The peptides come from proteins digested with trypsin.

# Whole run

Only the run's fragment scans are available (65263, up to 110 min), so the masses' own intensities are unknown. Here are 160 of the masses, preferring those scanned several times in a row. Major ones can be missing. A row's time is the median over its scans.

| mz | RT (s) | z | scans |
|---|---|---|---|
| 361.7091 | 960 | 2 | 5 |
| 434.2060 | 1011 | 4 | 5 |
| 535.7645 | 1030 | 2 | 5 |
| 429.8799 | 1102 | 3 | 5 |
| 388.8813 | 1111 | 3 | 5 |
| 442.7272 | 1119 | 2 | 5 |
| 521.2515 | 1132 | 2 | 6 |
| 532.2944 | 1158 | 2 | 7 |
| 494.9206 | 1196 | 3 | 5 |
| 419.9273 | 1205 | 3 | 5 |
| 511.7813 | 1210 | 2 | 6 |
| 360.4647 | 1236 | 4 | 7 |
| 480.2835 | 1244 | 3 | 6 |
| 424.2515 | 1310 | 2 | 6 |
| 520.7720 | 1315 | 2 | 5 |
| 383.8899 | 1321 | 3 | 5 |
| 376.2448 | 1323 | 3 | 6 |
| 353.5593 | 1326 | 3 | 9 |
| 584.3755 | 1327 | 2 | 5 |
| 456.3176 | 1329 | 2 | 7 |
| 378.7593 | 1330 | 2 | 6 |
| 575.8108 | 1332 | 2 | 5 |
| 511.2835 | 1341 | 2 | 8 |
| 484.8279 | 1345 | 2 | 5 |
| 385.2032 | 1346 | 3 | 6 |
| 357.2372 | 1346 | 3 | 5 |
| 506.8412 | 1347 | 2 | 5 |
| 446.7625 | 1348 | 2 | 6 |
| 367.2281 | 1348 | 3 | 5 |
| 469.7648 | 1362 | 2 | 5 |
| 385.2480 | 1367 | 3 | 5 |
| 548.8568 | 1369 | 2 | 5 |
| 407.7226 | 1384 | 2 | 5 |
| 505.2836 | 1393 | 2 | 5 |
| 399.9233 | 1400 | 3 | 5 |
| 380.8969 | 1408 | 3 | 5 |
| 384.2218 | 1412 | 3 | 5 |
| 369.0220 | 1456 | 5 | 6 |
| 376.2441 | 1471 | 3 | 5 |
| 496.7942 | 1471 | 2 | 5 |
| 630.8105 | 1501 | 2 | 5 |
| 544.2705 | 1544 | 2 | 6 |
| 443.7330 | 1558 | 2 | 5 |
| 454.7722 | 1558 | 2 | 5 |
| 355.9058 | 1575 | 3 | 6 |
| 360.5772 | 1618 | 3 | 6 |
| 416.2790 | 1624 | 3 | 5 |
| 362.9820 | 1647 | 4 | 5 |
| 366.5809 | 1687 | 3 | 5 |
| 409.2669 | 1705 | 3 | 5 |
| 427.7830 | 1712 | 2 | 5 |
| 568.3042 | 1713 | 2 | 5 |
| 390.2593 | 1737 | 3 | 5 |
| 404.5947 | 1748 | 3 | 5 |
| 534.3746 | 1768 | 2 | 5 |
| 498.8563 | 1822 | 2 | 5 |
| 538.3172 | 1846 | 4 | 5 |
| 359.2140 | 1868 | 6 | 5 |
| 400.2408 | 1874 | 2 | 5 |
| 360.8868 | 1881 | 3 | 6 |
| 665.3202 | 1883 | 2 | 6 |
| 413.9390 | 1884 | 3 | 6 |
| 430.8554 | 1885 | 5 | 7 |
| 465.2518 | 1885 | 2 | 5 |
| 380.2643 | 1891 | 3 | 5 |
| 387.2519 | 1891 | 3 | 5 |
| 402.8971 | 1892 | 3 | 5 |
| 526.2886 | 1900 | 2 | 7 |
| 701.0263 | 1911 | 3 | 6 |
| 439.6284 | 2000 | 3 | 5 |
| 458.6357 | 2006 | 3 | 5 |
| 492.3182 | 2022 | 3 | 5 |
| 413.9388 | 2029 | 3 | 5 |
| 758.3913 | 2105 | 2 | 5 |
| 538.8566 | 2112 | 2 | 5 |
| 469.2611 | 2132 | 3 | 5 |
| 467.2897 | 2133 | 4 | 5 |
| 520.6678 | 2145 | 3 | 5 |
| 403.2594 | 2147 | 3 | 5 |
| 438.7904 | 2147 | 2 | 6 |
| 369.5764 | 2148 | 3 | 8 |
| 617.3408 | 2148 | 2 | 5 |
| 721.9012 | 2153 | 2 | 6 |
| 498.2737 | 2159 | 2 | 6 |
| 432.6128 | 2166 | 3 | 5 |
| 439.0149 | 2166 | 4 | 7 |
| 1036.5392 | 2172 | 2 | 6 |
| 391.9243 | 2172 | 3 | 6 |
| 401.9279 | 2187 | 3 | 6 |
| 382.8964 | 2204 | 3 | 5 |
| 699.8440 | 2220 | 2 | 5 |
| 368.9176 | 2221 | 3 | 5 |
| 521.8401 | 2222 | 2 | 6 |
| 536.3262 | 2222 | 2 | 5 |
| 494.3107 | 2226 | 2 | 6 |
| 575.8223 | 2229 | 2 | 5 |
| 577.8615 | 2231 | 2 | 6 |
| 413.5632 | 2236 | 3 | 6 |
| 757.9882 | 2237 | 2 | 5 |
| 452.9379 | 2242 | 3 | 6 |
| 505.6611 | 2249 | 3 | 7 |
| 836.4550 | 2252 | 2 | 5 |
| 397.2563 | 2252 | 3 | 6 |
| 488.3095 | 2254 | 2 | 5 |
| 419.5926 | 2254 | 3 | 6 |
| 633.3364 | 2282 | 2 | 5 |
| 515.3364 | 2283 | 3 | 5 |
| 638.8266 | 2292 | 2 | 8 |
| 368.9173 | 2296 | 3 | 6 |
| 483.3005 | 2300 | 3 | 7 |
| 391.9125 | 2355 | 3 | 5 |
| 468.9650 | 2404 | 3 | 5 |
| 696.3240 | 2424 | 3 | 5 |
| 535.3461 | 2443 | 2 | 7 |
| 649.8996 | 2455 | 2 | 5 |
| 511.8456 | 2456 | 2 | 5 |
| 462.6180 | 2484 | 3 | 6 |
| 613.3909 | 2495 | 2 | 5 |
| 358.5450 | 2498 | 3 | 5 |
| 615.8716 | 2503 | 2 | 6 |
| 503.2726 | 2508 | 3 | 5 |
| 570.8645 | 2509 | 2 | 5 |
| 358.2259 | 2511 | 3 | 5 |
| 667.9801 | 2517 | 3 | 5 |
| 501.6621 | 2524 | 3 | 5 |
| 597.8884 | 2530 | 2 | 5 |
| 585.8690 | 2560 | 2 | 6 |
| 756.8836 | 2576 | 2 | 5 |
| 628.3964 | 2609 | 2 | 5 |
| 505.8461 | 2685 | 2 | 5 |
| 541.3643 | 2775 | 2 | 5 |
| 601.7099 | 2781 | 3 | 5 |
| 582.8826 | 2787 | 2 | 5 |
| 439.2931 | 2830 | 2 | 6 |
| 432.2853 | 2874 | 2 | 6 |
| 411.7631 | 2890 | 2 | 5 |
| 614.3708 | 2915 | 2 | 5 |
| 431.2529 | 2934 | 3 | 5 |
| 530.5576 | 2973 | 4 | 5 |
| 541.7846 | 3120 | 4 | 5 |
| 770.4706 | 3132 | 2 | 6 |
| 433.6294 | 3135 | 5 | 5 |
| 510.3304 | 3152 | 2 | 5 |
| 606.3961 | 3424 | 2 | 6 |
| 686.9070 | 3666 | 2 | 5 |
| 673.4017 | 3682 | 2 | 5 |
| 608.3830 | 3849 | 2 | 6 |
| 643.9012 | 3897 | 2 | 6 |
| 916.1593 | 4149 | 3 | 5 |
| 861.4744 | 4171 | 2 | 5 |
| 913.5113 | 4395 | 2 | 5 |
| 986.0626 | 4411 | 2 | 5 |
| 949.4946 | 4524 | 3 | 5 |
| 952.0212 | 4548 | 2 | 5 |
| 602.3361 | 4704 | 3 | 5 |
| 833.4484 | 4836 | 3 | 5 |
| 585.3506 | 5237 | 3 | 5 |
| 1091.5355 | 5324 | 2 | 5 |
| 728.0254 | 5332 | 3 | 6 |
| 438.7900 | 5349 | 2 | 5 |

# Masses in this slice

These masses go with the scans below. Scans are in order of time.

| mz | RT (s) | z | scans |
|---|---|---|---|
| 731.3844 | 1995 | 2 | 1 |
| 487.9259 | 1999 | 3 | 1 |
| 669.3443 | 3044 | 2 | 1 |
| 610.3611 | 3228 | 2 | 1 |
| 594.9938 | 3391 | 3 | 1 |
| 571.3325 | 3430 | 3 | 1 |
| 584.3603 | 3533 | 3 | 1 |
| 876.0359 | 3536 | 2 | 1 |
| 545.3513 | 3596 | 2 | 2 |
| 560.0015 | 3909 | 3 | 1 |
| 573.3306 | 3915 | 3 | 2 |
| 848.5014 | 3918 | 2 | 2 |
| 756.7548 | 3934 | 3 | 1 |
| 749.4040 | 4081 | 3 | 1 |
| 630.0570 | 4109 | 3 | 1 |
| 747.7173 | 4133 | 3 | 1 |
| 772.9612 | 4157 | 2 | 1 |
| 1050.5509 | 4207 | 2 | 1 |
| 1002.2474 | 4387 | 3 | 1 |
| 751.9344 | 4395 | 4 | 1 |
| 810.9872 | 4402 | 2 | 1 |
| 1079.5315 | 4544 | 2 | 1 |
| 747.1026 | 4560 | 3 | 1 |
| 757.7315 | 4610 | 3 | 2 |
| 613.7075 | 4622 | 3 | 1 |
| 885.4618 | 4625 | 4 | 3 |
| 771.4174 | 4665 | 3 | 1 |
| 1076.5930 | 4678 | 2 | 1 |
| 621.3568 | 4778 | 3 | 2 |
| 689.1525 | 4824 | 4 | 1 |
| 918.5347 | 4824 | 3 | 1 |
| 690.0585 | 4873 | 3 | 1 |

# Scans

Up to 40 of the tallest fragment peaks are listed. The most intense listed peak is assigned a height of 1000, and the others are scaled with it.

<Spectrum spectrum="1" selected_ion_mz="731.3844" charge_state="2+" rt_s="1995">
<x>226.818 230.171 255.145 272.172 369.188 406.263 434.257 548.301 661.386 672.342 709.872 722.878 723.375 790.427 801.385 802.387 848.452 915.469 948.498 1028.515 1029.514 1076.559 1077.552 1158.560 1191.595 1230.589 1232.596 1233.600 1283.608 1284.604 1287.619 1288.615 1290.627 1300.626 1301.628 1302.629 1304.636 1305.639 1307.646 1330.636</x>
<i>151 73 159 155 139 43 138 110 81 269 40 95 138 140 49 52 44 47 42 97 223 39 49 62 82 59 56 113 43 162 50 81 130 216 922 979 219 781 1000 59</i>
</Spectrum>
Peak labels: 272.17 is y2 +PR | 672.34 is y6 | 801.39 is y7 +E | 1028.52 is y9 +NL | 434.26 is b1 +[TMTpro]-E | 548.30 is b2 +N | 661.39 is b3 +L | 790.43 is b4 +E | 948.50 is b6 +GT | 1076.56 is b7 +Q | 255.15 is y2-NH3 | 369.19 is y3-NH3 | 406.26 is a1 | 722.88 is parent-NH3(2+) | 723.38 is parent-NH3(2+) M+1
Call: [TMTpro]-ENLEGTQNPR - 0.99

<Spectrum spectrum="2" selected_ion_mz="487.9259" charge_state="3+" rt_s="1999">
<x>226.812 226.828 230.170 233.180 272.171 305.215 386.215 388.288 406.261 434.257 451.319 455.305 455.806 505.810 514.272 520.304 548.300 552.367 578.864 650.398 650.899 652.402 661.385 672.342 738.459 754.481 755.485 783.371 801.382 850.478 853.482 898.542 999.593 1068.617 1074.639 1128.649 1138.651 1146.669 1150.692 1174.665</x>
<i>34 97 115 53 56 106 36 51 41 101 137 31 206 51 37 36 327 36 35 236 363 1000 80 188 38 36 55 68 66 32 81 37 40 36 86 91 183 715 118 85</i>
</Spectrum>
The same neutral mass as scan 1, in a different charge state and at about the same time. Recurring here: that scan's b1, b2, b3, y2, y6 and y7.
Peak labels: 272.17 is y2 +PR | 386.22 is y3 +N | 514.27 is y4 +Q | 672.34 is y6 +GT | 801.38 is y7 +E | 434.26 is b1 +[TMTpro]-E | 548.30 is b2 +N | 661.39 is b3 +L | 783.37 is y7-H2O | 406.26 is a1 | 520.30 is a2 | 305.22 is tag ion
Call: [TMTpro]-ENLEGTQNPR - 0.99

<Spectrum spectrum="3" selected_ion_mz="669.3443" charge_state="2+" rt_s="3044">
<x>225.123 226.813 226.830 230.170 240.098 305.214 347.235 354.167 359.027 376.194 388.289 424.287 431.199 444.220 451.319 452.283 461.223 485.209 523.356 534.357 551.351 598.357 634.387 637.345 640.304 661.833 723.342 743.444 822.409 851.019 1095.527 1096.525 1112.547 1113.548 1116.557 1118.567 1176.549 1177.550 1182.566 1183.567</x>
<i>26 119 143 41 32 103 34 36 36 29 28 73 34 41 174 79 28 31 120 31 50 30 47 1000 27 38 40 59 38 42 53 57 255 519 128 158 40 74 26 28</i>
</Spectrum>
Peak labels: 376.19 is y3 +SNR | 640.30 is y5 +YT | 452.28 is b1 +[TMTpro]-F | 551.35 is b2 +V | 723.34 is y6-CH4SO | 822.41 is y7-CH4SO | 634.39 is b3-CH4SO | 424.29 is a1 | 523.36 is a2 | 637.35 is parent-CH4SO(2+) | 305.21 is tag ion
Call: [TMTpro]-FVM[Oxidation]YTSNR - 0.90

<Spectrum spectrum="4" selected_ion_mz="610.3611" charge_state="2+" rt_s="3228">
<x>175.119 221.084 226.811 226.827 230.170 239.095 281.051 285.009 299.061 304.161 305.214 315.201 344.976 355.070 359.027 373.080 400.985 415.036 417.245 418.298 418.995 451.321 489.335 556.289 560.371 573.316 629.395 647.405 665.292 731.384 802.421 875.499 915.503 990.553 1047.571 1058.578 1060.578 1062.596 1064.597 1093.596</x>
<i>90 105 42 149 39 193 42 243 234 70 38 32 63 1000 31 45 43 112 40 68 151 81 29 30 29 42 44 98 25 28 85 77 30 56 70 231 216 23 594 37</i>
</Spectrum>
Peak labels: 175.12 is y1 +R | 573.32 is y5 | 731.38 is y7 +AS | 802.42 is y8 +A | 418.30 is b1 +[TMTpro]-L | 489.34 is b2 +A | 560.37 is b3 +A | 647.41 is b4 +S | 875.50 is b6 +PM | 556.29 is y5-NH3 | 629.40 is b4-H2O | 305.21 is tag ion
Call: [TMTpro]-LAASPMVAR - 0.90

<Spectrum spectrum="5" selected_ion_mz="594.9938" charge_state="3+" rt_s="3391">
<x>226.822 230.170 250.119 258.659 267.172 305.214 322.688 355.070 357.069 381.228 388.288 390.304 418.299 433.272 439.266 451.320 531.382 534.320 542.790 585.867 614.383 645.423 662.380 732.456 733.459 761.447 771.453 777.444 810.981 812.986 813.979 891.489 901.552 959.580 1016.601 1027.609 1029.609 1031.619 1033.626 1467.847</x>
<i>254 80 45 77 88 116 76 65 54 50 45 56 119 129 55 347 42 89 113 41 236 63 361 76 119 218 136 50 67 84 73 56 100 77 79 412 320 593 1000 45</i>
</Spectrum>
Peak labels: 451.32 is y1 +K[TMTpro] | 614.38 is y2 +Y | 777.44 is y3 +Y | 891.49 is y4 +N | 433.27 is b1 +[TMTpro]-Q | 534.32 is b2 +T | 662.38 is b3 +Q | 761.45 is b4 +V | 305.21 is tag ion
Call: [TMTpro]-QTQVMNYYK[TMTpro] - 0.99

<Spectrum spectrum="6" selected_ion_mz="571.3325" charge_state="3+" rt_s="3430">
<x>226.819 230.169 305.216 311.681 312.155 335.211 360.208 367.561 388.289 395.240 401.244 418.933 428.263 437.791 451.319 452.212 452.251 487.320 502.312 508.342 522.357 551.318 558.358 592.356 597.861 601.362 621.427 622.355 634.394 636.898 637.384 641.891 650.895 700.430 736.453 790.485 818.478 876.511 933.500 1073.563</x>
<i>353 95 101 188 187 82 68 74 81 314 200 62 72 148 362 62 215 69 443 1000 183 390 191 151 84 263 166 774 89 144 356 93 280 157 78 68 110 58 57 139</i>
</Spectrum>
Peak labels: 451.32 is y1 +K[TMTpro] | 508.34 is y2 +G | 621.43 is y3 +I | 452.25 is b1 +[TMTpro]-M[Oxidation] | 551.32 is b2 +V | 622.36 is b3 +A | 818.48 is b5 +PV | 933.50 is b6 +D | 876.51 is y6-H2O | 487.32 is b2-CH4SO | 558.36 is b3-CH4SO | 1073.56 is b8-H2O | 790.49 is a5 | 312.16 is internal PVD | 305.22 is tag ion
Call: [TMTpro]-M[Oxidation]VAPVDGTIGK[TMTpro] - 0.99

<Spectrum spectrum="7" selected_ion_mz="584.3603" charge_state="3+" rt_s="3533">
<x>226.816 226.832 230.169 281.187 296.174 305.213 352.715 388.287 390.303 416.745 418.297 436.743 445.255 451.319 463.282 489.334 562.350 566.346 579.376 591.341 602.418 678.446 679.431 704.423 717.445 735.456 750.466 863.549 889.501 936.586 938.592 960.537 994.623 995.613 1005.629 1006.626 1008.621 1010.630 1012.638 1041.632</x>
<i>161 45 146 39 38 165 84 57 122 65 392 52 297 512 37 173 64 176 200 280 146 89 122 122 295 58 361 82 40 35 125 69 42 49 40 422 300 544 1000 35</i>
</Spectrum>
Peak labels: 451.32 is y1 +K[TMTpro] | 579.38 is y2 +Q | 678.45 is y3 +V | 463.28 is b2 +[TMTpro]-SA | 591.34 is b3 +Q | 704.42 is b4 +L | 889.50 is b6 +QG | 960.54 is b7 +A | 562.35 is y2-NH3 | 305.21 is tag ion
Call: [TMTpro]-SAQLQGALVQK[TMTpro] - 0.99

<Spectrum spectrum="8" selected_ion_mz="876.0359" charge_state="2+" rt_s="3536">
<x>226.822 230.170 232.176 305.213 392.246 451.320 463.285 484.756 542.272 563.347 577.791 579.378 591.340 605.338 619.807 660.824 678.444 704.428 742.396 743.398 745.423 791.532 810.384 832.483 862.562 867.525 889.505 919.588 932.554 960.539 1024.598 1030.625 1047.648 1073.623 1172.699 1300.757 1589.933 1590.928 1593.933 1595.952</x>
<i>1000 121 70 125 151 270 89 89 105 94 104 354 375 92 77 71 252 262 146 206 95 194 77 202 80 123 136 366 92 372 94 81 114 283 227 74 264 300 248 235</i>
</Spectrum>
Same neutral mass as scan 7, in a different charge state and at about the same time. Recurring here: scan 7's b2, b3, b4, b6, b7, y1, y2 and y3.
Peak labels: 451.32 is y1 +K[TMTpro] | 579.38 is y2 +Q | 678.44 is y3 +V | 791.53 is y4 +L | 862.56 is y5 +A | 919.59 is y6 +G | 1047.65 is y7 +Q | 392.25 is b1 +[TMTpro]-S | 463.29 is b2 +A | 591.34 is b3 +Q | 704.43 is b4 +L | 832.48 is b5 +Q | 889.51 is b6 +G | 960.54 is b7 +A | 1073.62 is b8 +L | 1172.70 is b9 +V | 1300.76 is b10 +Q | 1030.63 is y7-NH3 | 563.35 is a3 | 932.55 is a7 | 867.53 is parent-NH3(2+) | 305.21 is tag ion
Call: [TMTpro]-SAQLQGALVQK[TMTpro] - 0.99

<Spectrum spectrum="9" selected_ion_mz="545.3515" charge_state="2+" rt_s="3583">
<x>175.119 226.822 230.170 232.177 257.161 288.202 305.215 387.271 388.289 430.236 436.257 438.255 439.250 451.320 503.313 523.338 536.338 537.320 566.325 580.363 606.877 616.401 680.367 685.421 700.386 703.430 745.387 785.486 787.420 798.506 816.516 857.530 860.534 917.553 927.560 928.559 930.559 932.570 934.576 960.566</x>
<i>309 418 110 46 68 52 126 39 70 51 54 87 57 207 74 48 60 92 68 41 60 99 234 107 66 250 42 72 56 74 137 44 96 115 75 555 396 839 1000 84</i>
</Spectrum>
Peak labels: 175.12 is y1 +R | 288.20 is y2 +L | 387.27 is y3 +V | 503.31 is b2 +[TMTpro]-TP | 616.40 is b3 +L | 703.43 is b4 +S | 685.42 is b4-H2O | 305.22 is tag ion
Call: [TMTpro]-TPLSVLR - 0.70

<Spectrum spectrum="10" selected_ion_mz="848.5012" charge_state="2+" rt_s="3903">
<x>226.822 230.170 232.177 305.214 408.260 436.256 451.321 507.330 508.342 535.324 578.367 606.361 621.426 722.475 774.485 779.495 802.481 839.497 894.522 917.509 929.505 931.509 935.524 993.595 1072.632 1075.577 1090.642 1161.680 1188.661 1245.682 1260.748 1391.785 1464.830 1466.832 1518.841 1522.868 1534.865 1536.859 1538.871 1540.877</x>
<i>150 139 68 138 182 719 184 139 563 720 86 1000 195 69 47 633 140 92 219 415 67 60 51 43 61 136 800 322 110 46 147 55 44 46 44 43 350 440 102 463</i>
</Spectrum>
Relative to scan 6, this peptide measures about 15.99 Da lighter. The peaks in common include scan 6's y1, y2 and y3. Moved by the same mass: scan 6's b1 to 436.26, b2 to 535.32, b3 to 606.36, b5 to 802.48, b6 to 917.51.
Peak labels: 451.32 is y1 +K[TMTpro] | 508.34 is y2 +G | 621.43 is y3 +I | 722.48 is y4 +T | 779.50 is y5 +G | 894.52 is y6 +D | 993.60 is y7 +V | 1090.64 is y8 +P | 1161.68 is y9 +A | 1260.75 is y10 +V | 436.26 is b1 +[TMTpro]-M | 535.32 is b2 +V | 606.36 is b3 +A | 802.48 is b5 +PV | 917.51 is b6 +D | 1075.58 is b8 +GT | 1188.66 is b9 +I | 1245.68 is b10 +G | 1072.63 is y8-H2O | 408.26 is a1 | 507.33 is a2 | 578.37 is a3 | 774.49 is a5 | 839.50 is parent-H2O(2+) | 305.21 is tag ion
Call: [TMTpro]-MVAPVDGTIGK[TMTpro] - 0.99

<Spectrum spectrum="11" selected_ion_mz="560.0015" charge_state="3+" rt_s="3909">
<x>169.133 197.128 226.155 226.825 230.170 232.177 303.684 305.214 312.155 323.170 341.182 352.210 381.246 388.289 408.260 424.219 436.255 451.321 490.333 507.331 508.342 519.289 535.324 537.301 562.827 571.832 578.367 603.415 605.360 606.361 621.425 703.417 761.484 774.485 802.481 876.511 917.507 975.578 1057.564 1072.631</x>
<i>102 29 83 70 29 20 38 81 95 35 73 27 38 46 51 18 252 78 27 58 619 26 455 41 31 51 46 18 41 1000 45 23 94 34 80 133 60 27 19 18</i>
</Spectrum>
Compared with scan 10, the neutral mass is about 18.01 Da lighter. Recurring here: that scan's b1, b2, b3, b5, b6, y1, y2 and y3. Shifted by that mass: that scan's b8 to 1057.56, y5 to 761.48, y6 to 876.51, y7 to 975.58, y8 to 1072.63.
Peak labels: 451.32 is y1 +K[TMTpro] | 508.34 is y2 +G | 621.43 is y3 +I | 761.48 is y5 +GT[Dehydrated] | 381.25 is y5(2+) | 876.51 is y6 +D | 975.58 is y7 +V | 1072.63 is y8 +P | 436.26 is b1 +[TMTpro]-M | 535.32 is b2 +V | 606.36 is b3 +A | 703.42 is b4 +P | 802.48 is b5 +V | 917.51 is b6 +D | 1057.56 is b8 +GT[Dehydrated] | 490.33 is y2-H2O | 603.42 is y3-H2O | 408.26 is a1 | 507.33 is a2 | 578.37 is a3 | 774.49 is a5 | 169.13 is internal PV-CO | 197.13 is internal PV | 312.16 is internal PVD | 305.21 is tag ion
Call: [TMTpro]-MVAPVDGT[Dehydrated]IGK[TMTpro] - 0.85

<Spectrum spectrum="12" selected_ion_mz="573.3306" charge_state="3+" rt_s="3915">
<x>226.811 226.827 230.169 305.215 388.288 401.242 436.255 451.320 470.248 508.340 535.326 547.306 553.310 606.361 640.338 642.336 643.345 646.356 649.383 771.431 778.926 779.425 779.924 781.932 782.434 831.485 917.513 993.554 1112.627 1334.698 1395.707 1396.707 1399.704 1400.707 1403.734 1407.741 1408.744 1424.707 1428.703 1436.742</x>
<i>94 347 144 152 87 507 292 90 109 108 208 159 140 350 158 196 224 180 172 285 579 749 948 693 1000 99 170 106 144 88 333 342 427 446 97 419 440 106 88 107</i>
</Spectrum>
Peak labels: nothing assigned
Call: no reliable match

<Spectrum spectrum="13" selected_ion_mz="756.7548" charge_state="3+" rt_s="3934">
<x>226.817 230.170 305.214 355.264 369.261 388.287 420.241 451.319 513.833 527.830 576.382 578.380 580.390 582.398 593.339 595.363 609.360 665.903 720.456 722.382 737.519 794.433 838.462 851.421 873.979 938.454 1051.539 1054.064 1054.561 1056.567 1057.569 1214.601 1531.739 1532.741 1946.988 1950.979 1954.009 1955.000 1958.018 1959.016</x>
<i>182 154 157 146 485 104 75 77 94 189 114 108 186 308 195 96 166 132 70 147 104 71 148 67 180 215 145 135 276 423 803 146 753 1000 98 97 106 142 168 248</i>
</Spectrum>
Peak labels: 593.34 is y5 | 722.38 is y6 +E | 851.42 is y7 +E | 938.45 is y8 +S | 1051.54 is y9 +L | 1214.60 is y10 +Y | 1531.74 is y13 +PGY | 737.52 is b1 +[TMTpro]-K[TMTpro] | 369.26 is b1(2+) | 527.83 is b4(2+) +PGY | 609.36 is b5(2+) +Y | 665.90 is b6(2+) +L | 838.46 is b9(2+) +SEE | 873.98 is b10(2+) +A | 305.21 is tag ion | 1532.74 is y13 M+1
Call: [TMTpro]-K[TMTpro]PGYYLSEEAYIAR - 0.99

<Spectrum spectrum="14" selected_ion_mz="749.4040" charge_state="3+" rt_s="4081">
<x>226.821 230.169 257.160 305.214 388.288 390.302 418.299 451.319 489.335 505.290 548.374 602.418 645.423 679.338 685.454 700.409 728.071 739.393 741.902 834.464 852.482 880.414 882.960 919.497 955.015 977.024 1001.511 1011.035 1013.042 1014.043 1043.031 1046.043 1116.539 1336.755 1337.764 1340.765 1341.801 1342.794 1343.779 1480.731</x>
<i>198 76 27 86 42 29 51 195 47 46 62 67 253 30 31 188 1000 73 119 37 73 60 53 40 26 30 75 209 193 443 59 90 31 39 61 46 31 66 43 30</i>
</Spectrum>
Peak labels: 700.41 is y7 | 1001.51 is y9 +WD | 1116.54 is y10 +D | 418.30 is b1 +[TMTpro]-L | 489.34 is b2 +A | 602.42 is b3 +L | 257.16 is y2-NH3 | 1480.73 is y13-NH3 | 685.45 is b4-CH4SO | 390.30 is a1 | 728.07 is parent-CH4SO(3+) | 305.21 is tag ion
Call: [TMTpro]-LALM[Oxidation]PQRDWDVNAAAVR - 0.90

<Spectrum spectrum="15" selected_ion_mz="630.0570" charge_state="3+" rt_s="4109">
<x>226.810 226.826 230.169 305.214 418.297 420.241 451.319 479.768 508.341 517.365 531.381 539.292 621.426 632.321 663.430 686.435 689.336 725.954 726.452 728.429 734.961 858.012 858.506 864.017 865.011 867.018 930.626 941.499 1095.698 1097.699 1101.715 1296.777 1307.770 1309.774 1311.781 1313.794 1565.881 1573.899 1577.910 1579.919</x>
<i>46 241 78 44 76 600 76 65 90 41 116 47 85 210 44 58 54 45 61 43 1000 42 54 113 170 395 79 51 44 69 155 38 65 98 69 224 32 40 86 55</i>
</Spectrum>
Peak labels: 451.32 is y1 +K[TMTpro] | 508.34 is y2 +G | 621.43 is y3 +L | 930.63 is y6 +PLV | 686.44 is y10(2+) | 734.96 is y11(2+) +P | 420.24 is b1 +[TMTpro]-D | 632.32 is b3 +PN[Deamidated] | 689.34 is b4 +G | 479.77 is b6(2+) +IR | 726.45 is y11-NH3(2+) | 941.50 is b6-NH3 | 539.29 is internal PN[Deamidated]GIR | 305.21 is tag ion
Call: [TMTpro]-DPN[Deamidated]GIRPLVLGK[TMTpro] - 0.99

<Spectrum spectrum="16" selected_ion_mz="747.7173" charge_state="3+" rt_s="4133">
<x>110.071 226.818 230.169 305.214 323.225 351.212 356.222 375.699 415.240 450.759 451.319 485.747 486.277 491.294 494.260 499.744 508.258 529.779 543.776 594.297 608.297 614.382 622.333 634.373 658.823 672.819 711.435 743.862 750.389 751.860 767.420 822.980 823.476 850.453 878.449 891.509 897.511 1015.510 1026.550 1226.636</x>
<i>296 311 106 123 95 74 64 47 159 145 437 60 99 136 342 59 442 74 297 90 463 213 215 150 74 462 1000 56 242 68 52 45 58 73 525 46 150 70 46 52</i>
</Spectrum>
Peak labels: 451.32 is y1 +K[TMTpro] | 614.38 is y2 +Y | 711.44 is y3 +P | 356.22 is y3(2+) | 897.51 is y4 +W | 1026.55 is y5 +E | 1226.64 is y7 +AE | 491.29 is b1 +[TMTpro]-W | 622.33 is b2 +M | 750.39 is b3 +Q | 878.45 is b4 +Q | 1015.51 is b5 +H | 508.26 is b5(2+) | 543.78 is b6(2+) +A | 608.30 is b7(2+) +E | 672.82 is b8(2+) +E | 499.74 is b5-NH3(2+) | 850.45 is a4 | 110.07 is imm. H | 305.21 is tag ion
Call: [TMTpro]-WMQQHAEEWPYK[TMTpro] - 0.99

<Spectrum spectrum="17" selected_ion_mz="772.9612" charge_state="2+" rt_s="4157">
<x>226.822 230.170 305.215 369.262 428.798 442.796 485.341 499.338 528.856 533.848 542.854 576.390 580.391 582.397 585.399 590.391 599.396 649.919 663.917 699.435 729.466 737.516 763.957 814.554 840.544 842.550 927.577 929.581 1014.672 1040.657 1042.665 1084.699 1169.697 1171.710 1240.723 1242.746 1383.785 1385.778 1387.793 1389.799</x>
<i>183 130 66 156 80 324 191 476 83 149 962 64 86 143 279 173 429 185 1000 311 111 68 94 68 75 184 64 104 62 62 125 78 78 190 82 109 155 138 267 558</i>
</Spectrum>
Peak labels: 737.52 is b1 +[TMTpro]-K[TMTpro] | 1084.70 is b4 +FIS | 542.85 is b4(2+) | 599.40 is b5(2+) +I | 663.92 is b6(2+) +E | 699.44 is b7(2+) +A | 533.85 is b4-H2O(2+) | 590.39 is b5-H2O(2+) | 763.96 is parent-H2O(2+) | 305.22 is tag ion
Call: [TMTpro]-K[TMTpro]FISIEAE - 0.98

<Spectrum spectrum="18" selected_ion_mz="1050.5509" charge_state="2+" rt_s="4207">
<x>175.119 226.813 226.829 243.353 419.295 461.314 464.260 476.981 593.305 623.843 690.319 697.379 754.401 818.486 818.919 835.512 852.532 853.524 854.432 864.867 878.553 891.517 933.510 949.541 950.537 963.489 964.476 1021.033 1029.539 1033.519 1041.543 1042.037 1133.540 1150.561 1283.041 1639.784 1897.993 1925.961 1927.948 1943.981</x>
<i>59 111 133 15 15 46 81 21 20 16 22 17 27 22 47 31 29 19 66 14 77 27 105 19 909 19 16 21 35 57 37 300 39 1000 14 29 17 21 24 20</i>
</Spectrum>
Peak labels: 175.12 is y1 +R | 464.26 is y4 +AFA | 593.31 is y5 +E | 1150.56 is y10 | 690.32 is y12(2+) +ND | 1639.78 is y14 +FL | 461.31 is b1 +[TMTpro]-R | 835.51 is b4 +FLN | 950.54 is b5 +D | 623.84 is b8(2+) +PQA | 697.38 is b9(2+) +F | 754.40 is b10(2+) +N | 818.92 is b11(2+) +E | 1925.96 is b14 +AFA | 963.49 is b14(2+) | 1133.54 is y10-NH3 | 818.49 is b4-NH3 | 933.51 is b5-NH3 | 1897.99 is a14 | 1041.54 is parent-H2O(2+) | 1042.04 is parent-NH3(2+)
Call: [TMTpro]-RFLNDPQAFNEAFAR - 0.99

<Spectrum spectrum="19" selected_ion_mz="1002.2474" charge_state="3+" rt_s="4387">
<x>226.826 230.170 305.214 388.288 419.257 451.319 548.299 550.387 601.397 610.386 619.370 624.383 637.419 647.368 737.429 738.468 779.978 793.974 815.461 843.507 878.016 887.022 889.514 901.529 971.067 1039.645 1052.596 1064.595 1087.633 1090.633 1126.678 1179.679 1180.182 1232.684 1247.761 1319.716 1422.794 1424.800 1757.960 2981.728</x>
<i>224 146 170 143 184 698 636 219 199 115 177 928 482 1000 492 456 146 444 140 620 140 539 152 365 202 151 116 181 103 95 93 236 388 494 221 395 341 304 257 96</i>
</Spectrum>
Peak labels: 451.32 is y1 +K[TMTpro] | 550.39 is y2 +V | 637.42 is y3 +S | 738.47 is y4 +T | 901.53 is y5 +Y | 1064.60 is y6 +Y | 1232.68 is y8 +PA | 1319.72 is y9 +S | 1757.96 is y13 | 1179.68 is y16(2+) +PAK[TMTpro] | 419.26 is b1 +[TMTpro]-N | 548.30 is b2 +E | 647.37 is b3 +V | 815.46 is b5 +PA | 1247.76 is b6 +K[TMTpro] | 624.38 is b6(2+) | 737.43 is b8(2+) +PE | 793.97 is b9(2+) +L | 843.51 is b10(2+) +V | 887.02 is b11(2+) +S | 971.07 is b13(2+) +PA | 1052.60 is b14(2+) +Y | 878.02 is b11-H2O(2+) | 619.37 is a3 | 601.40 is internal PAK[TMTpro] | 305.21 is tag ion | 1180.18 is y16(2+) M+1
Call: [TMTpro]-NEVPAK[TMTpro]PELVSPAYYTSVK[TMTpro] - 0.99

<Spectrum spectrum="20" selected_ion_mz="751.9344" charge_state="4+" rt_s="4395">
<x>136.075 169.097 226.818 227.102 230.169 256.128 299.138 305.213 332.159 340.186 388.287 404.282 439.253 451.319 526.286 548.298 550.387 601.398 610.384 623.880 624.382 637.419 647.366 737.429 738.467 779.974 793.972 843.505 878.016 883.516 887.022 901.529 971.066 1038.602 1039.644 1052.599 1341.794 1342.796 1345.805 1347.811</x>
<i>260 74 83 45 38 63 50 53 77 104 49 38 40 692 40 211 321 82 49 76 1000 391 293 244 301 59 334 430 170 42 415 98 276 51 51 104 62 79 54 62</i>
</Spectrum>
Same neutral mass as scan 19, at another charge and at about the same time. Shared peaks include that scan's b11(2+), b13(2+), b14(2+), y1, y2, y3, y4 and y5.
Peak labels: 451.32 is y1 +K[TMTpro] | 550.39 is y2 +V | 637.42 is y3 +S | 738.47 is y4 +T | 901.53 is y5 +Y | 548.30 is b2 +[TMTpro]-NE | 647.37 is b3 +V | 624.38 is b6(2+) +PAK[TMTpro] | 737.43 is b8(2+) +PE | 793.97 is b9(2+) +L | 843.51 is b10(2+) +V | 887.02 is b11(2+) +S | 971.07 is b13(2+) +PA | 1052.60 is b14(2+) +Y | 883.52 is y5-H2O | 878.02 is b11-H2O(2+) | 169.10 is internal PA | 227.10 is internal PE | 256.13 is internal SPA | 332.16 is internal PAY | 340.19 is internal PEL | 439.25 is internal PELV | 526.29 is internal PELVS | 601.40 is internal PAK[TMTpro] | 136.08 is imm. Y | 305.21 is tag ion
Call: [TMTpro]-NEVPAK[TMTpro]PELVSPAYYTSVK[TMTpro] - 0.99

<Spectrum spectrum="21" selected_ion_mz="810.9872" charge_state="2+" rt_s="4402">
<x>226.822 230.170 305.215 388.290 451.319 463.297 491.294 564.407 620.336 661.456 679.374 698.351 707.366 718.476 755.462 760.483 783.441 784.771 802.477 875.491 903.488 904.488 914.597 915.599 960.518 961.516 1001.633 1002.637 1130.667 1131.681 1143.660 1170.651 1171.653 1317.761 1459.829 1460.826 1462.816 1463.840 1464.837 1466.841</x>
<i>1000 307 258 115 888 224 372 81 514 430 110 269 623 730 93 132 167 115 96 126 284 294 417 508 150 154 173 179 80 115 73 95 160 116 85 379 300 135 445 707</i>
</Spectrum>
Peak labels: 451.32 is y1 +K[TMTpro] | 564.41 is y2 +I | 661.46 is y3 +P | 718.48 is y4 +G | 914.60 is y6 +PV | 1001.63 is y7 +S | 1130.67 is y8 +E | 491.29 is b1 +[TMTpro]-W | 620.34 is b2 +E | 707.37 is b3 +S | 903.49 is b5 +PV | 960.52 is b6 +G | 1170.65 is b8 +PI | 463.30 is a1 | 679.37 is a3 | 875.49 is a5 | 802.48 is parent-NH3(2+) | 305.22 is tag ion | 904.49 is b5 M+1 | 961.52 is b6 M+1 | 1002.64 is y7 M+1
Call: [TMTpro]-WESPVGPIK[TMTpro] - 0.99

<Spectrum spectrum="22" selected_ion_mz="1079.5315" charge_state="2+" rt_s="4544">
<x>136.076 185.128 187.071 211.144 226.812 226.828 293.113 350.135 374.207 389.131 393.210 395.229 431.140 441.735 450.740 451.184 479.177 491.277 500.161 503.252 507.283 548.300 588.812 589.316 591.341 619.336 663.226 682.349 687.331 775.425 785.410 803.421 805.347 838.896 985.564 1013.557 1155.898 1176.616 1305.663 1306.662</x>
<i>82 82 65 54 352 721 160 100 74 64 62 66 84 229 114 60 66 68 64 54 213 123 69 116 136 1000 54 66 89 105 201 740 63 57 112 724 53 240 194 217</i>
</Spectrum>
Peak labels: 491.28 is b2 +[TMTpro]-GE | 548.30 is b3 +G | 619.34 is b4 +A | 803.42 is b6 +PS | 1013.56 is b8 +PI | 1176.62 is b9 +Y | 1305.66 is b10 +E | 785.41 is b6-H2O | 591.34 is a4 | 775.43 is a6 | 985.56 is a8 | 185.13 is internal IA | 187.07 is internal EG | 211.14 is internal PI | 293.11 is internal YE | 350.14 is internal YEG | 374.21 is internal PIY | 389.13 is internal GEDS | 395.23 is internal PSPI | 431.14 is internal EGED | 479.18 is internal YEGE | 503.25 is internal PIYE | 687.33 is internal PSPIYE | 136.08 is imm. Y | 1306.66 is b10 M+1
Call: [TMTpro]-GEGAPSPIYEGEDSVIAY - 0.90

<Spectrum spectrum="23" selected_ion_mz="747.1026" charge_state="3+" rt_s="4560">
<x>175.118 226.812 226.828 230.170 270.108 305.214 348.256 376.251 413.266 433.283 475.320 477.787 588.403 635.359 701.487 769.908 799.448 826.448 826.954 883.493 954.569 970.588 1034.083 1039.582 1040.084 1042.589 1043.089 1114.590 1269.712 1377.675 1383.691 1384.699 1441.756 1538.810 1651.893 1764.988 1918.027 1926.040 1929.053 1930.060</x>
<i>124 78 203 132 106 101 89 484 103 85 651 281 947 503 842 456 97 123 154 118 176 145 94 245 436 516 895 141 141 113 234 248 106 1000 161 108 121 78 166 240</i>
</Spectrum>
Peak labels: 175.12 is y1 +R | 413.27 is y4(2+) +K[TMTpro]FA | 954.57 is y5 +E | 477.79 is y5(2+) | 1269.71 is y8 +LSD | 635.36 is y8(2+) | 1441.76 is y10 +GD | 1538.81 is y11 +P | 769.91 is y11(2+) | 1651.89 is y12 +L | 826.45 is y12(2+) | 1764.99 is y13 +L | 376.25 is b1 +[TMTpro]-A | 475.32 is b2 +V | 588.40 is b3 +L | 701.49 is b4 +L | 970.59 is b7 +PGD | 348.26 is a1 | 270.11 is internal PGD | 305.21 is tag ion | 826.95 is y12(2+) M+1
Call: [TMTpro]-AVLLPGDLSDEK[TMTpro]FAR - 0.99

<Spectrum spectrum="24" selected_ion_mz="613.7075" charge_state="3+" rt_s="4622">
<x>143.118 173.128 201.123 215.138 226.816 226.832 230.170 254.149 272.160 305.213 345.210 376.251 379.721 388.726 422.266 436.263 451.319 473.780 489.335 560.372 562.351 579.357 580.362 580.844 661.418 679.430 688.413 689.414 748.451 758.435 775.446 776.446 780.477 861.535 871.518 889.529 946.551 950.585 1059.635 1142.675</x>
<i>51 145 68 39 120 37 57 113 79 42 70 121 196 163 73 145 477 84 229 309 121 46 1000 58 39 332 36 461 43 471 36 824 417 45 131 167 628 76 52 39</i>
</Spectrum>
Peak labels: 451.32 is y1 +K[TMTpro] | 580.36 is y2 +E | 679.43 is y3 +V | 780.48 is y4 +T | 950.59 is y6 +GI | 376.25 is b1 +[TMTpro]-A | 489.34 is b2 +L | 560.37 is b3 +A | 689.41 is b4 +E | 776.45 is b5 +S | 889.53 is b6 +I | 946.55 is b7 +G | 1059.64 is b8 +I | 562.35 is y2-H2O | 661.42 is y3-H2O | 758.44 is b5-H2O | 871.52 is b6-H2O | 1142.68 is b9-H2O | 748.45 is a5 | 861.54 is a6 | 173.13 is internal SI-CO | 201.12 is internal SI | 215.14 is internal IT | 254.15 is internal GIT-H2O | 272.16 is internal GIT | 305.21 is tag ion
Call: [TMTpro]-ALAESIGITVEK[TMTpro] - 0.99

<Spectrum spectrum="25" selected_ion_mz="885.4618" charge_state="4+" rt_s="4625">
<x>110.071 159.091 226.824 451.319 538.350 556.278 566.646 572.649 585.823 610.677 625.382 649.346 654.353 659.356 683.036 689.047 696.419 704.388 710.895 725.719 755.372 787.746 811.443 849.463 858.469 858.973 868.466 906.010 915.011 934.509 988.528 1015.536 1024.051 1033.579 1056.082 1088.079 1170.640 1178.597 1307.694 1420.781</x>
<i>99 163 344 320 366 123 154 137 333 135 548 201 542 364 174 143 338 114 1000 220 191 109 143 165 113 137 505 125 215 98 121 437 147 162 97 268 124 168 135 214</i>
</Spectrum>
Peak labels: 451.32 is y1 +K[TMTpro] | 538.35 is y2 +S | 625.38 is y3 +S | 696.42 is y4 +A | 811.44 is y5 +D | 868.47 is y6 +G | 1015.54 is y7 +F | 1178.60 is y8 +Y | 649.35 is b4 | 934.51 is b7 +IAT | 1033.58 is b8 +V | 1170.64 is b9 +H | 585.82 is b9(2+) | 1307.69 is b10 +H | 654.35 is b10(2+) | 1420.78 is b11 +L | 710.90 is b11(2+) | 858.47 is b14(2+) +PPT | 572.65 is b14(3+) | 915.01 is b15(2+) +L | 988.53 is b16(2+) +M[Oxidation] | 659.36 is b16(3+) | 1024.05 is b17(2+) +A | 683.04 is b17(3+) | 1088.08 is b18(2+) +Q | 725.72 is b18(3+) | 787.75 is b19(3+) +W | 849.46 is b14-H2O(2+) | 906.01 is b15-H2O(2+) | 556.28 is internal PPTLM[Oxidation] | 110.07 is imm. H | 159.09 is imm. W | 858.97 is b14(2+) M+1
Call: [TMTpro]-ATGDIATVHHLPPTLM[Oxidation]AQWYFGDASSK[TMTpro] - 0.99

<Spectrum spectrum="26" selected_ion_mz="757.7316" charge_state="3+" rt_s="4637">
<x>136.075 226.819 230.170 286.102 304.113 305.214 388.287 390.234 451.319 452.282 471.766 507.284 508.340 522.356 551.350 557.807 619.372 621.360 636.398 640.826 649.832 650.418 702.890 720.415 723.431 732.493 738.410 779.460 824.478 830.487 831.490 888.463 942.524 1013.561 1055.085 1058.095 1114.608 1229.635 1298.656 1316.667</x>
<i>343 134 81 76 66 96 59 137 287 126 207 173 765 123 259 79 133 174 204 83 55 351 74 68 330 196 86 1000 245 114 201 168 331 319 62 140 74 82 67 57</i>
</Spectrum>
Peak labels: 451.32 is y1 +K[TMTpro] | 508.34 is y2 +G | 636.40 is y3 +Q | 723.43 is y4 +S | 824.48 is y5 +T | 452.28 is b1 +[TMTpro]-F | 551.35 is b2 +V | 650.42 is b3 +V | 779.46 is b4 +Q[Deamidated] | 942.52 is b5 +Y | 1013.56 is b6 +A | 1114.61 is b7 +T | 1229.64 is b8 +D | 1316.67 is b9 +S | 619.37 is y3-NH3 | 1298.66 is b9-H2O | 286.10 is internal TDS-H2O | 304.11 is internal TDS | 136.08 is imm. Y | 305.21 is tag ion
Call: [TMTpro]-FVVQ[Deamidated]YATDSMTSQGK[TMTpro] - 0.99

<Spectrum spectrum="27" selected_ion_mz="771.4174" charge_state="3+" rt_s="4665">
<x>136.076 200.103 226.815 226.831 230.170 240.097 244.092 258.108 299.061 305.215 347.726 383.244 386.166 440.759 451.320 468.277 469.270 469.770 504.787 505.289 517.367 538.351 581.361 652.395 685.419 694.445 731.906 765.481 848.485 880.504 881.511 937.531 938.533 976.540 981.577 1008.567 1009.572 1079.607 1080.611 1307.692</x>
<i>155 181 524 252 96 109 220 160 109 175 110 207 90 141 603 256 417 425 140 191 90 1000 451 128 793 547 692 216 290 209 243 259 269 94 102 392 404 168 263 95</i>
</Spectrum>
Peak labels: 451.32 is y1 +K[TMTpro] | 538.35 is y2 +S | 685.42 is y3 +F | 848.49 is y4 +Y | 976.54 is y5 +Q | 468.28 is b1 +[TMTpro]-Y | 581.36 is b2 +L | 694.45 is b3 +L | 765.48 is b4 +A | 880.50 is b5 +D | 937.53 is b6 +G | 1008.57 is b7 +A | 1079.61 is b8 +A | 200.10 is internal AQ | 240.10 is internal QE-H2O | 244.09 is internal ADG | 258.11 is internal QE | 386.17 is internal QEQ | 136.08 is imm. Y | 305.22 is tag ion | 938.53 is b6 M+1 | 1009.57 is b7 M+1
Call: [TMTpro]-YLLADGAAQEQYFSK[TMTpro] - 0.99

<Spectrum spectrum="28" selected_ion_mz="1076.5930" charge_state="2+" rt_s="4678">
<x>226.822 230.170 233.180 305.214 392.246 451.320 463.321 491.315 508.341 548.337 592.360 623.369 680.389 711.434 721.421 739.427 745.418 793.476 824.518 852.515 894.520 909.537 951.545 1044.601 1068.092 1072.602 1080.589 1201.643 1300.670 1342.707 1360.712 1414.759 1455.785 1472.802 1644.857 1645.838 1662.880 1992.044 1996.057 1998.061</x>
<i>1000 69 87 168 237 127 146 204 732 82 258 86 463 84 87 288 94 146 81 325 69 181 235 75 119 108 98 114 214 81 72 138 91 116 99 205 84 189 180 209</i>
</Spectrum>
Peak labels: 451.32 is y1 +K[TMTpro] | 508.34 is y2 +G | 623.37 is y3 +D | 680.39 is y4 +G | 793.48 is y5 +I | 894.52 is y6 +T | 951.55 is y7 +G | 1080.59 is y8 +E | 1300.67 is y10 +GY | 392.25 is b1 +[TMTpro]-S | 491.32 is b2 +V | 592.36 is b3 +T | 739.43 is b4 +F | 852.52 is b5 +L | 909.54 is b6 +G | 1072.60 is b7 +Y | 1201.64 is b8 +E | 1472.80 is b11 +GTI | 1644.86 is b13 +GD | 721.42 is b4-H2O | 463.32 is a2 | 711.43 is a4 | 824.52 is a5 | 1044.60 is a7 | 305.21 is tag ion
Call: [TMTpro]-SVTFLGYEGTIGDGK[TMTpro] - 0.99

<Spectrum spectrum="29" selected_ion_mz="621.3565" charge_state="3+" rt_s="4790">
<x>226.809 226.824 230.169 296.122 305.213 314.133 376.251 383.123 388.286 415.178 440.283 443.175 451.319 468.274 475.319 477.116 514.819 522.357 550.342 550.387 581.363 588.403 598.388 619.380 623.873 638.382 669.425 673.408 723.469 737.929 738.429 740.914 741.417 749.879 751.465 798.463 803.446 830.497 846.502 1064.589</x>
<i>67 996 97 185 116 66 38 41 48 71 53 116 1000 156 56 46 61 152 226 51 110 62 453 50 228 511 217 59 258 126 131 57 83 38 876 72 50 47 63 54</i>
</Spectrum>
Peak labels: 451.32 is y1 +K[TMTpro] | 598.39 is y2 +F | 669.43 is y3 +A | 798.46 is y4 +E | 468.27 is b1 +[TMTpro]-Y | 581.36 is b2 +L | 638.38 is b3 +G | 751.47 is b4 +L | 1064.59 is b7 +PSE | 830.50 is b5-H2O | 440.28 is a1 | 723.47 is a4 | 296.12 is internal PSE-H2O | 314.13 is internal PSE | 443.18 is internal PSEE | 305.21 is tag ion
Call: [TMTpro]-YLGLPSEEAFK[TMTpro] - 0.99

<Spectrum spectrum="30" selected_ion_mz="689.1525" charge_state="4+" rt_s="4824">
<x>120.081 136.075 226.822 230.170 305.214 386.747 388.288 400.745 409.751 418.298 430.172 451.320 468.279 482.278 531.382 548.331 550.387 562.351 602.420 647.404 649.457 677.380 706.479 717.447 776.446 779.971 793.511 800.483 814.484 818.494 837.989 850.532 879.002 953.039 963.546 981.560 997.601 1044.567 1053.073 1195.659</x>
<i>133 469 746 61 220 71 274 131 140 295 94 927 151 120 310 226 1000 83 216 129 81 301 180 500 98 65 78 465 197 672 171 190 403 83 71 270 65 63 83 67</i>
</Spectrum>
Peak labels: 451.32 is y1 +K[TMTpro] | 550.39 is y2 +V | 649.46 is y3 +V | 706.48 is y4 +G | 793.51 is y5 +S | 850.53 is y6 +G | 997.60 is y7 +F | 779.97 is y9(2+) +K[TMTpro]E | 418.30 is b1 +[TMTpro]-I | 531.38 is b2 +I | 602.42 is b3 +A | 717.45 is b4 +D | 818.49 is b5 +T | 981.56 is b6 +Y | 1195.66 is b8 +VD | 814.48 is b9(2+) +K[TMTpro] | 879.00 is b10(2+) +E | 1053.07 is b14(2+) | 800.48 is b5-H2O | 963.55 is b6-H2O | 1044.57 is b14-NH3(2+) | 562.35 is internal K[TMTpro]E | 647.40 is internal VDK[TMTpro] | 677.38 is internal DK[TMTpro]E | 776.45 is internal VDK[TMTpro]E | 120.08 is imm. F | 136.08 is imm. Y | 305.21 is tag ion
Call: [TMTpro]-IIADTYVDK[TMTpro]EFGSGVVK[TMTpro] - 0.99

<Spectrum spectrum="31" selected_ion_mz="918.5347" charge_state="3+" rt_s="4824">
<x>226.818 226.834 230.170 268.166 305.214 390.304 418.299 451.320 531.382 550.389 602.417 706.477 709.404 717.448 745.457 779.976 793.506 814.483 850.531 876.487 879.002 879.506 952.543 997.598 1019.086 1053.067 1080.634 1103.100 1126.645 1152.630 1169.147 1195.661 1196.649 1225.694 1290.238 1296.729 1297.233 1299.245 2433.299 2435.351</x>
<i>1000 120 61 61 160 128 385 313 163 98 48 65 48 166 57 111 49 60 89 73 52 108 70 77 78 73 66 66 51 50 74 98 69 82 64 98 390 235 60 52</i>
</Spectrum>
Same neutral mass as scan 30, at another charge and at about the same time. Recurring here: scan 30's b14(2+), y1, y2, y4, y5, y6, y7 and y9(2+).
Peak labels: 451.32 is y1 +K[TMTpro] | 550.39 is y2 +V | 706.48 is y4 +GV | 793.51 is y5 +S | 850.53 is y6 +G | 997.60 is y7 +F | 1126.65 is y8 +E | 779.98 is y9(2+) +K[TMTpro] | 1019.09 is y13(2+) | 418.30 is b1 +[TMTpro]-I | 531.38 is b2 +I | 602.42 is b3 +A | 717.45 is b4 +D | 1080.63 is b7 +TYV | 1195.66 is b8 +D | 814.48 is b9(2+) +K[TMTpro] | 879.00 is b10(2+) +E | 952.54 is b11(2+) +F | 1053.07 is b14(2+) +GSG | 1103.10 is y15-H2O(2+) | 390.30 is a1 | 305.21 is tag ion | 879.51 is b10(2+) M+1
Call: [TMTpro]-IIADTYVDK[TMTpro]EFGSGVVK[TMTpro] - 0.99

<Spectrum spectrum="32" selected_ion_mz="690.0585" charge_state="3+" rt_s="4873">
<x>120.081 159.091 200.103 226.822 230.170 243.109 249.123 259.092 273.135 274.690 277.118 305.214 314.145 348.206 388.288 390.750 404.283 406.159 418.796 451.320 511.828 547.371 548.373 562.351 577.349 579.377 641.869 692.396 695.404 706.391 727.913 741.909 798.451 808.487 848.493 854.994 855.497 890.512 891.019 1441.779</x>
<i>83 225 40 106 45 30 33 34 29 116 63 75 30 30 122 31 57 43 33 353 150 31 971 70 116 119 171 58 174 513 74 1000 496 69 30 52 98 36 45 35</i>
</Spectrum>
Peak labels: 451.32 is y1 +K[TMTpro] | 579.38 is y2 +Q | 695.40 is b3 +FK[TMTpro]D | 348.21 is b3(2+) | 808.49 is b4 +I | 562.35 is y2-NH3 | 120.08 is imm. F | 305.21 is tag ion
Call: FK[TMTpro]DIFEEIYQK[TMTpro] - 0.65

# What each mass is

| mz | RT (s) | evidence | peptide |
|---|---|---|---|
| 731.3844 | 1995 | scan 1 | [TMTpro]-ENLEGTQNPR |
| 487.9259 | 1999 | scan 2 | [TMTpro]-ENLEGTQNPR |
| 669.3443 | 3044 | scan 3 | [TMTpro]-FVM[Oxidation]YTSNR |
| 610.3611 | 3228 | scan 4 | [TMTpro]-LAASPMVAR |
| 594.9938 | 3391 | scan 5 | [TMTpro]-QTQVMNYYK[TMTpro] |
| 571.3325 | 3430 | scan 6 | [TMTpro]-M[Oxidation]VAPVDGTIGK[TMTpro] |
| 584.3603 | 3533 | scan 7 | [TMTpro]-SAQLQGALVQK[TMTpro] |
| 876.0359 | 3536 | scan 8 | [TMTpro]-SAQLQGALVQK[TMTpro] |
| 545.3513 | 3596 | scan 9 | [TMTpro]-TPLSVLR (uncertain) |
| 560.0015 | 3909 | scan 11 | [TMTpro]-MVAPVDGT[Dehydrated]IGK[TMTpro] |
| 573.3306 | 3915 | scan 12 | unlabelled |
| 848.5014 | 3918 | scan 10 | [TMTpro]-MVAPVDGTIGK[TMTpro] |
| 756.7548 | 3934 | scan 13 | [TMTpro]-K[TMTpro]PGYYLSEEAYIAR |
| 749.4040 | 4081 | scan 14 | [TMTpro]-LALM[Oxidation]PQRDWDVNAAAVR |
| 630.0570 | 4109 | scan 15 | [TMTpro]-DPN[Deamidated]GIRPLVLGK[TMTpro] |
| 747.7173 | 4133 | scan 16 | [TMTpro]-WMQQHAEEWPYK[TMTpro] |
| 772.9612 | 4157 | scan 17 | [TMTpro]-K[TMTpro]FISIEAE |
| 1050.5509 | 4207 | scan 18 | [TMTpro]-RFLNDPQAFNEAFAR |
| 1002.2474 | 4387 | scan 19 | [TMTpro]-NEVPAK[TMTpro]PELVSPAYYTSVK[TMTpro] |
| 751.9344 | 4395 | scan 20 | [TMTpro]-NEVPAK[TMTpro]PELVSPAYYTSVK[TMTpro] |
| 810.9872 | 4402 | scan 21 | [TMTpro]-WESPVGPIK[TMTpro] |
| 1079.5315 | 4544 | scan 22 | [TMTpro]-GEGAPSPIYEGEDSVIAY |
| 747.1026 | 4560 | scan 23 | [TMTpro]-AVLLPGDLSDEK[TMTpro]FAR |
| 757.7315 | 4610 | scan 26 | [TMTpro]-FVVQ[Deamidated]YATDSMTSQGK[TMTpro] |
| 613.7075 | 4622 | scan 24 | [TMTpro]-ALAESIGITVEK[TMTpro] |
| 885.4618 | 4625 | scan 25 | [TMTpro]-ATGDIATVHHLPPTLM[Oxidation]AQWYFGDASSK[TMTpro] |
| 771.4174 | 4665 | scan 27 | [TMTpro]-YLLADGAAQEQYFSK[TMTpro] |
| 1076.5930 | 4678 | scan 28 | [TMTpro]-SVTFLGYEGTIGDGK[TMTpro] |
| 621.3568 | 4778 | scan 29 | [TMTpro]-YLGLPSEEAFK[TMTpro] |
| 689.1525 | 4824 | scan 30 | [TMTpro]-IIADTYVDK[TMTpro]EFGSGVVK[TMTpro] |
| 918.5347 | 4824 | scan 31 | [TMTpro]-IIADTYVDK[TMTpro]EFGSGVVK[TMTpro] |
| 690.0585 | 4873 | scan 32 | FK[TMTpro]DIFEEIYQK[TMTpro] (uncertain) |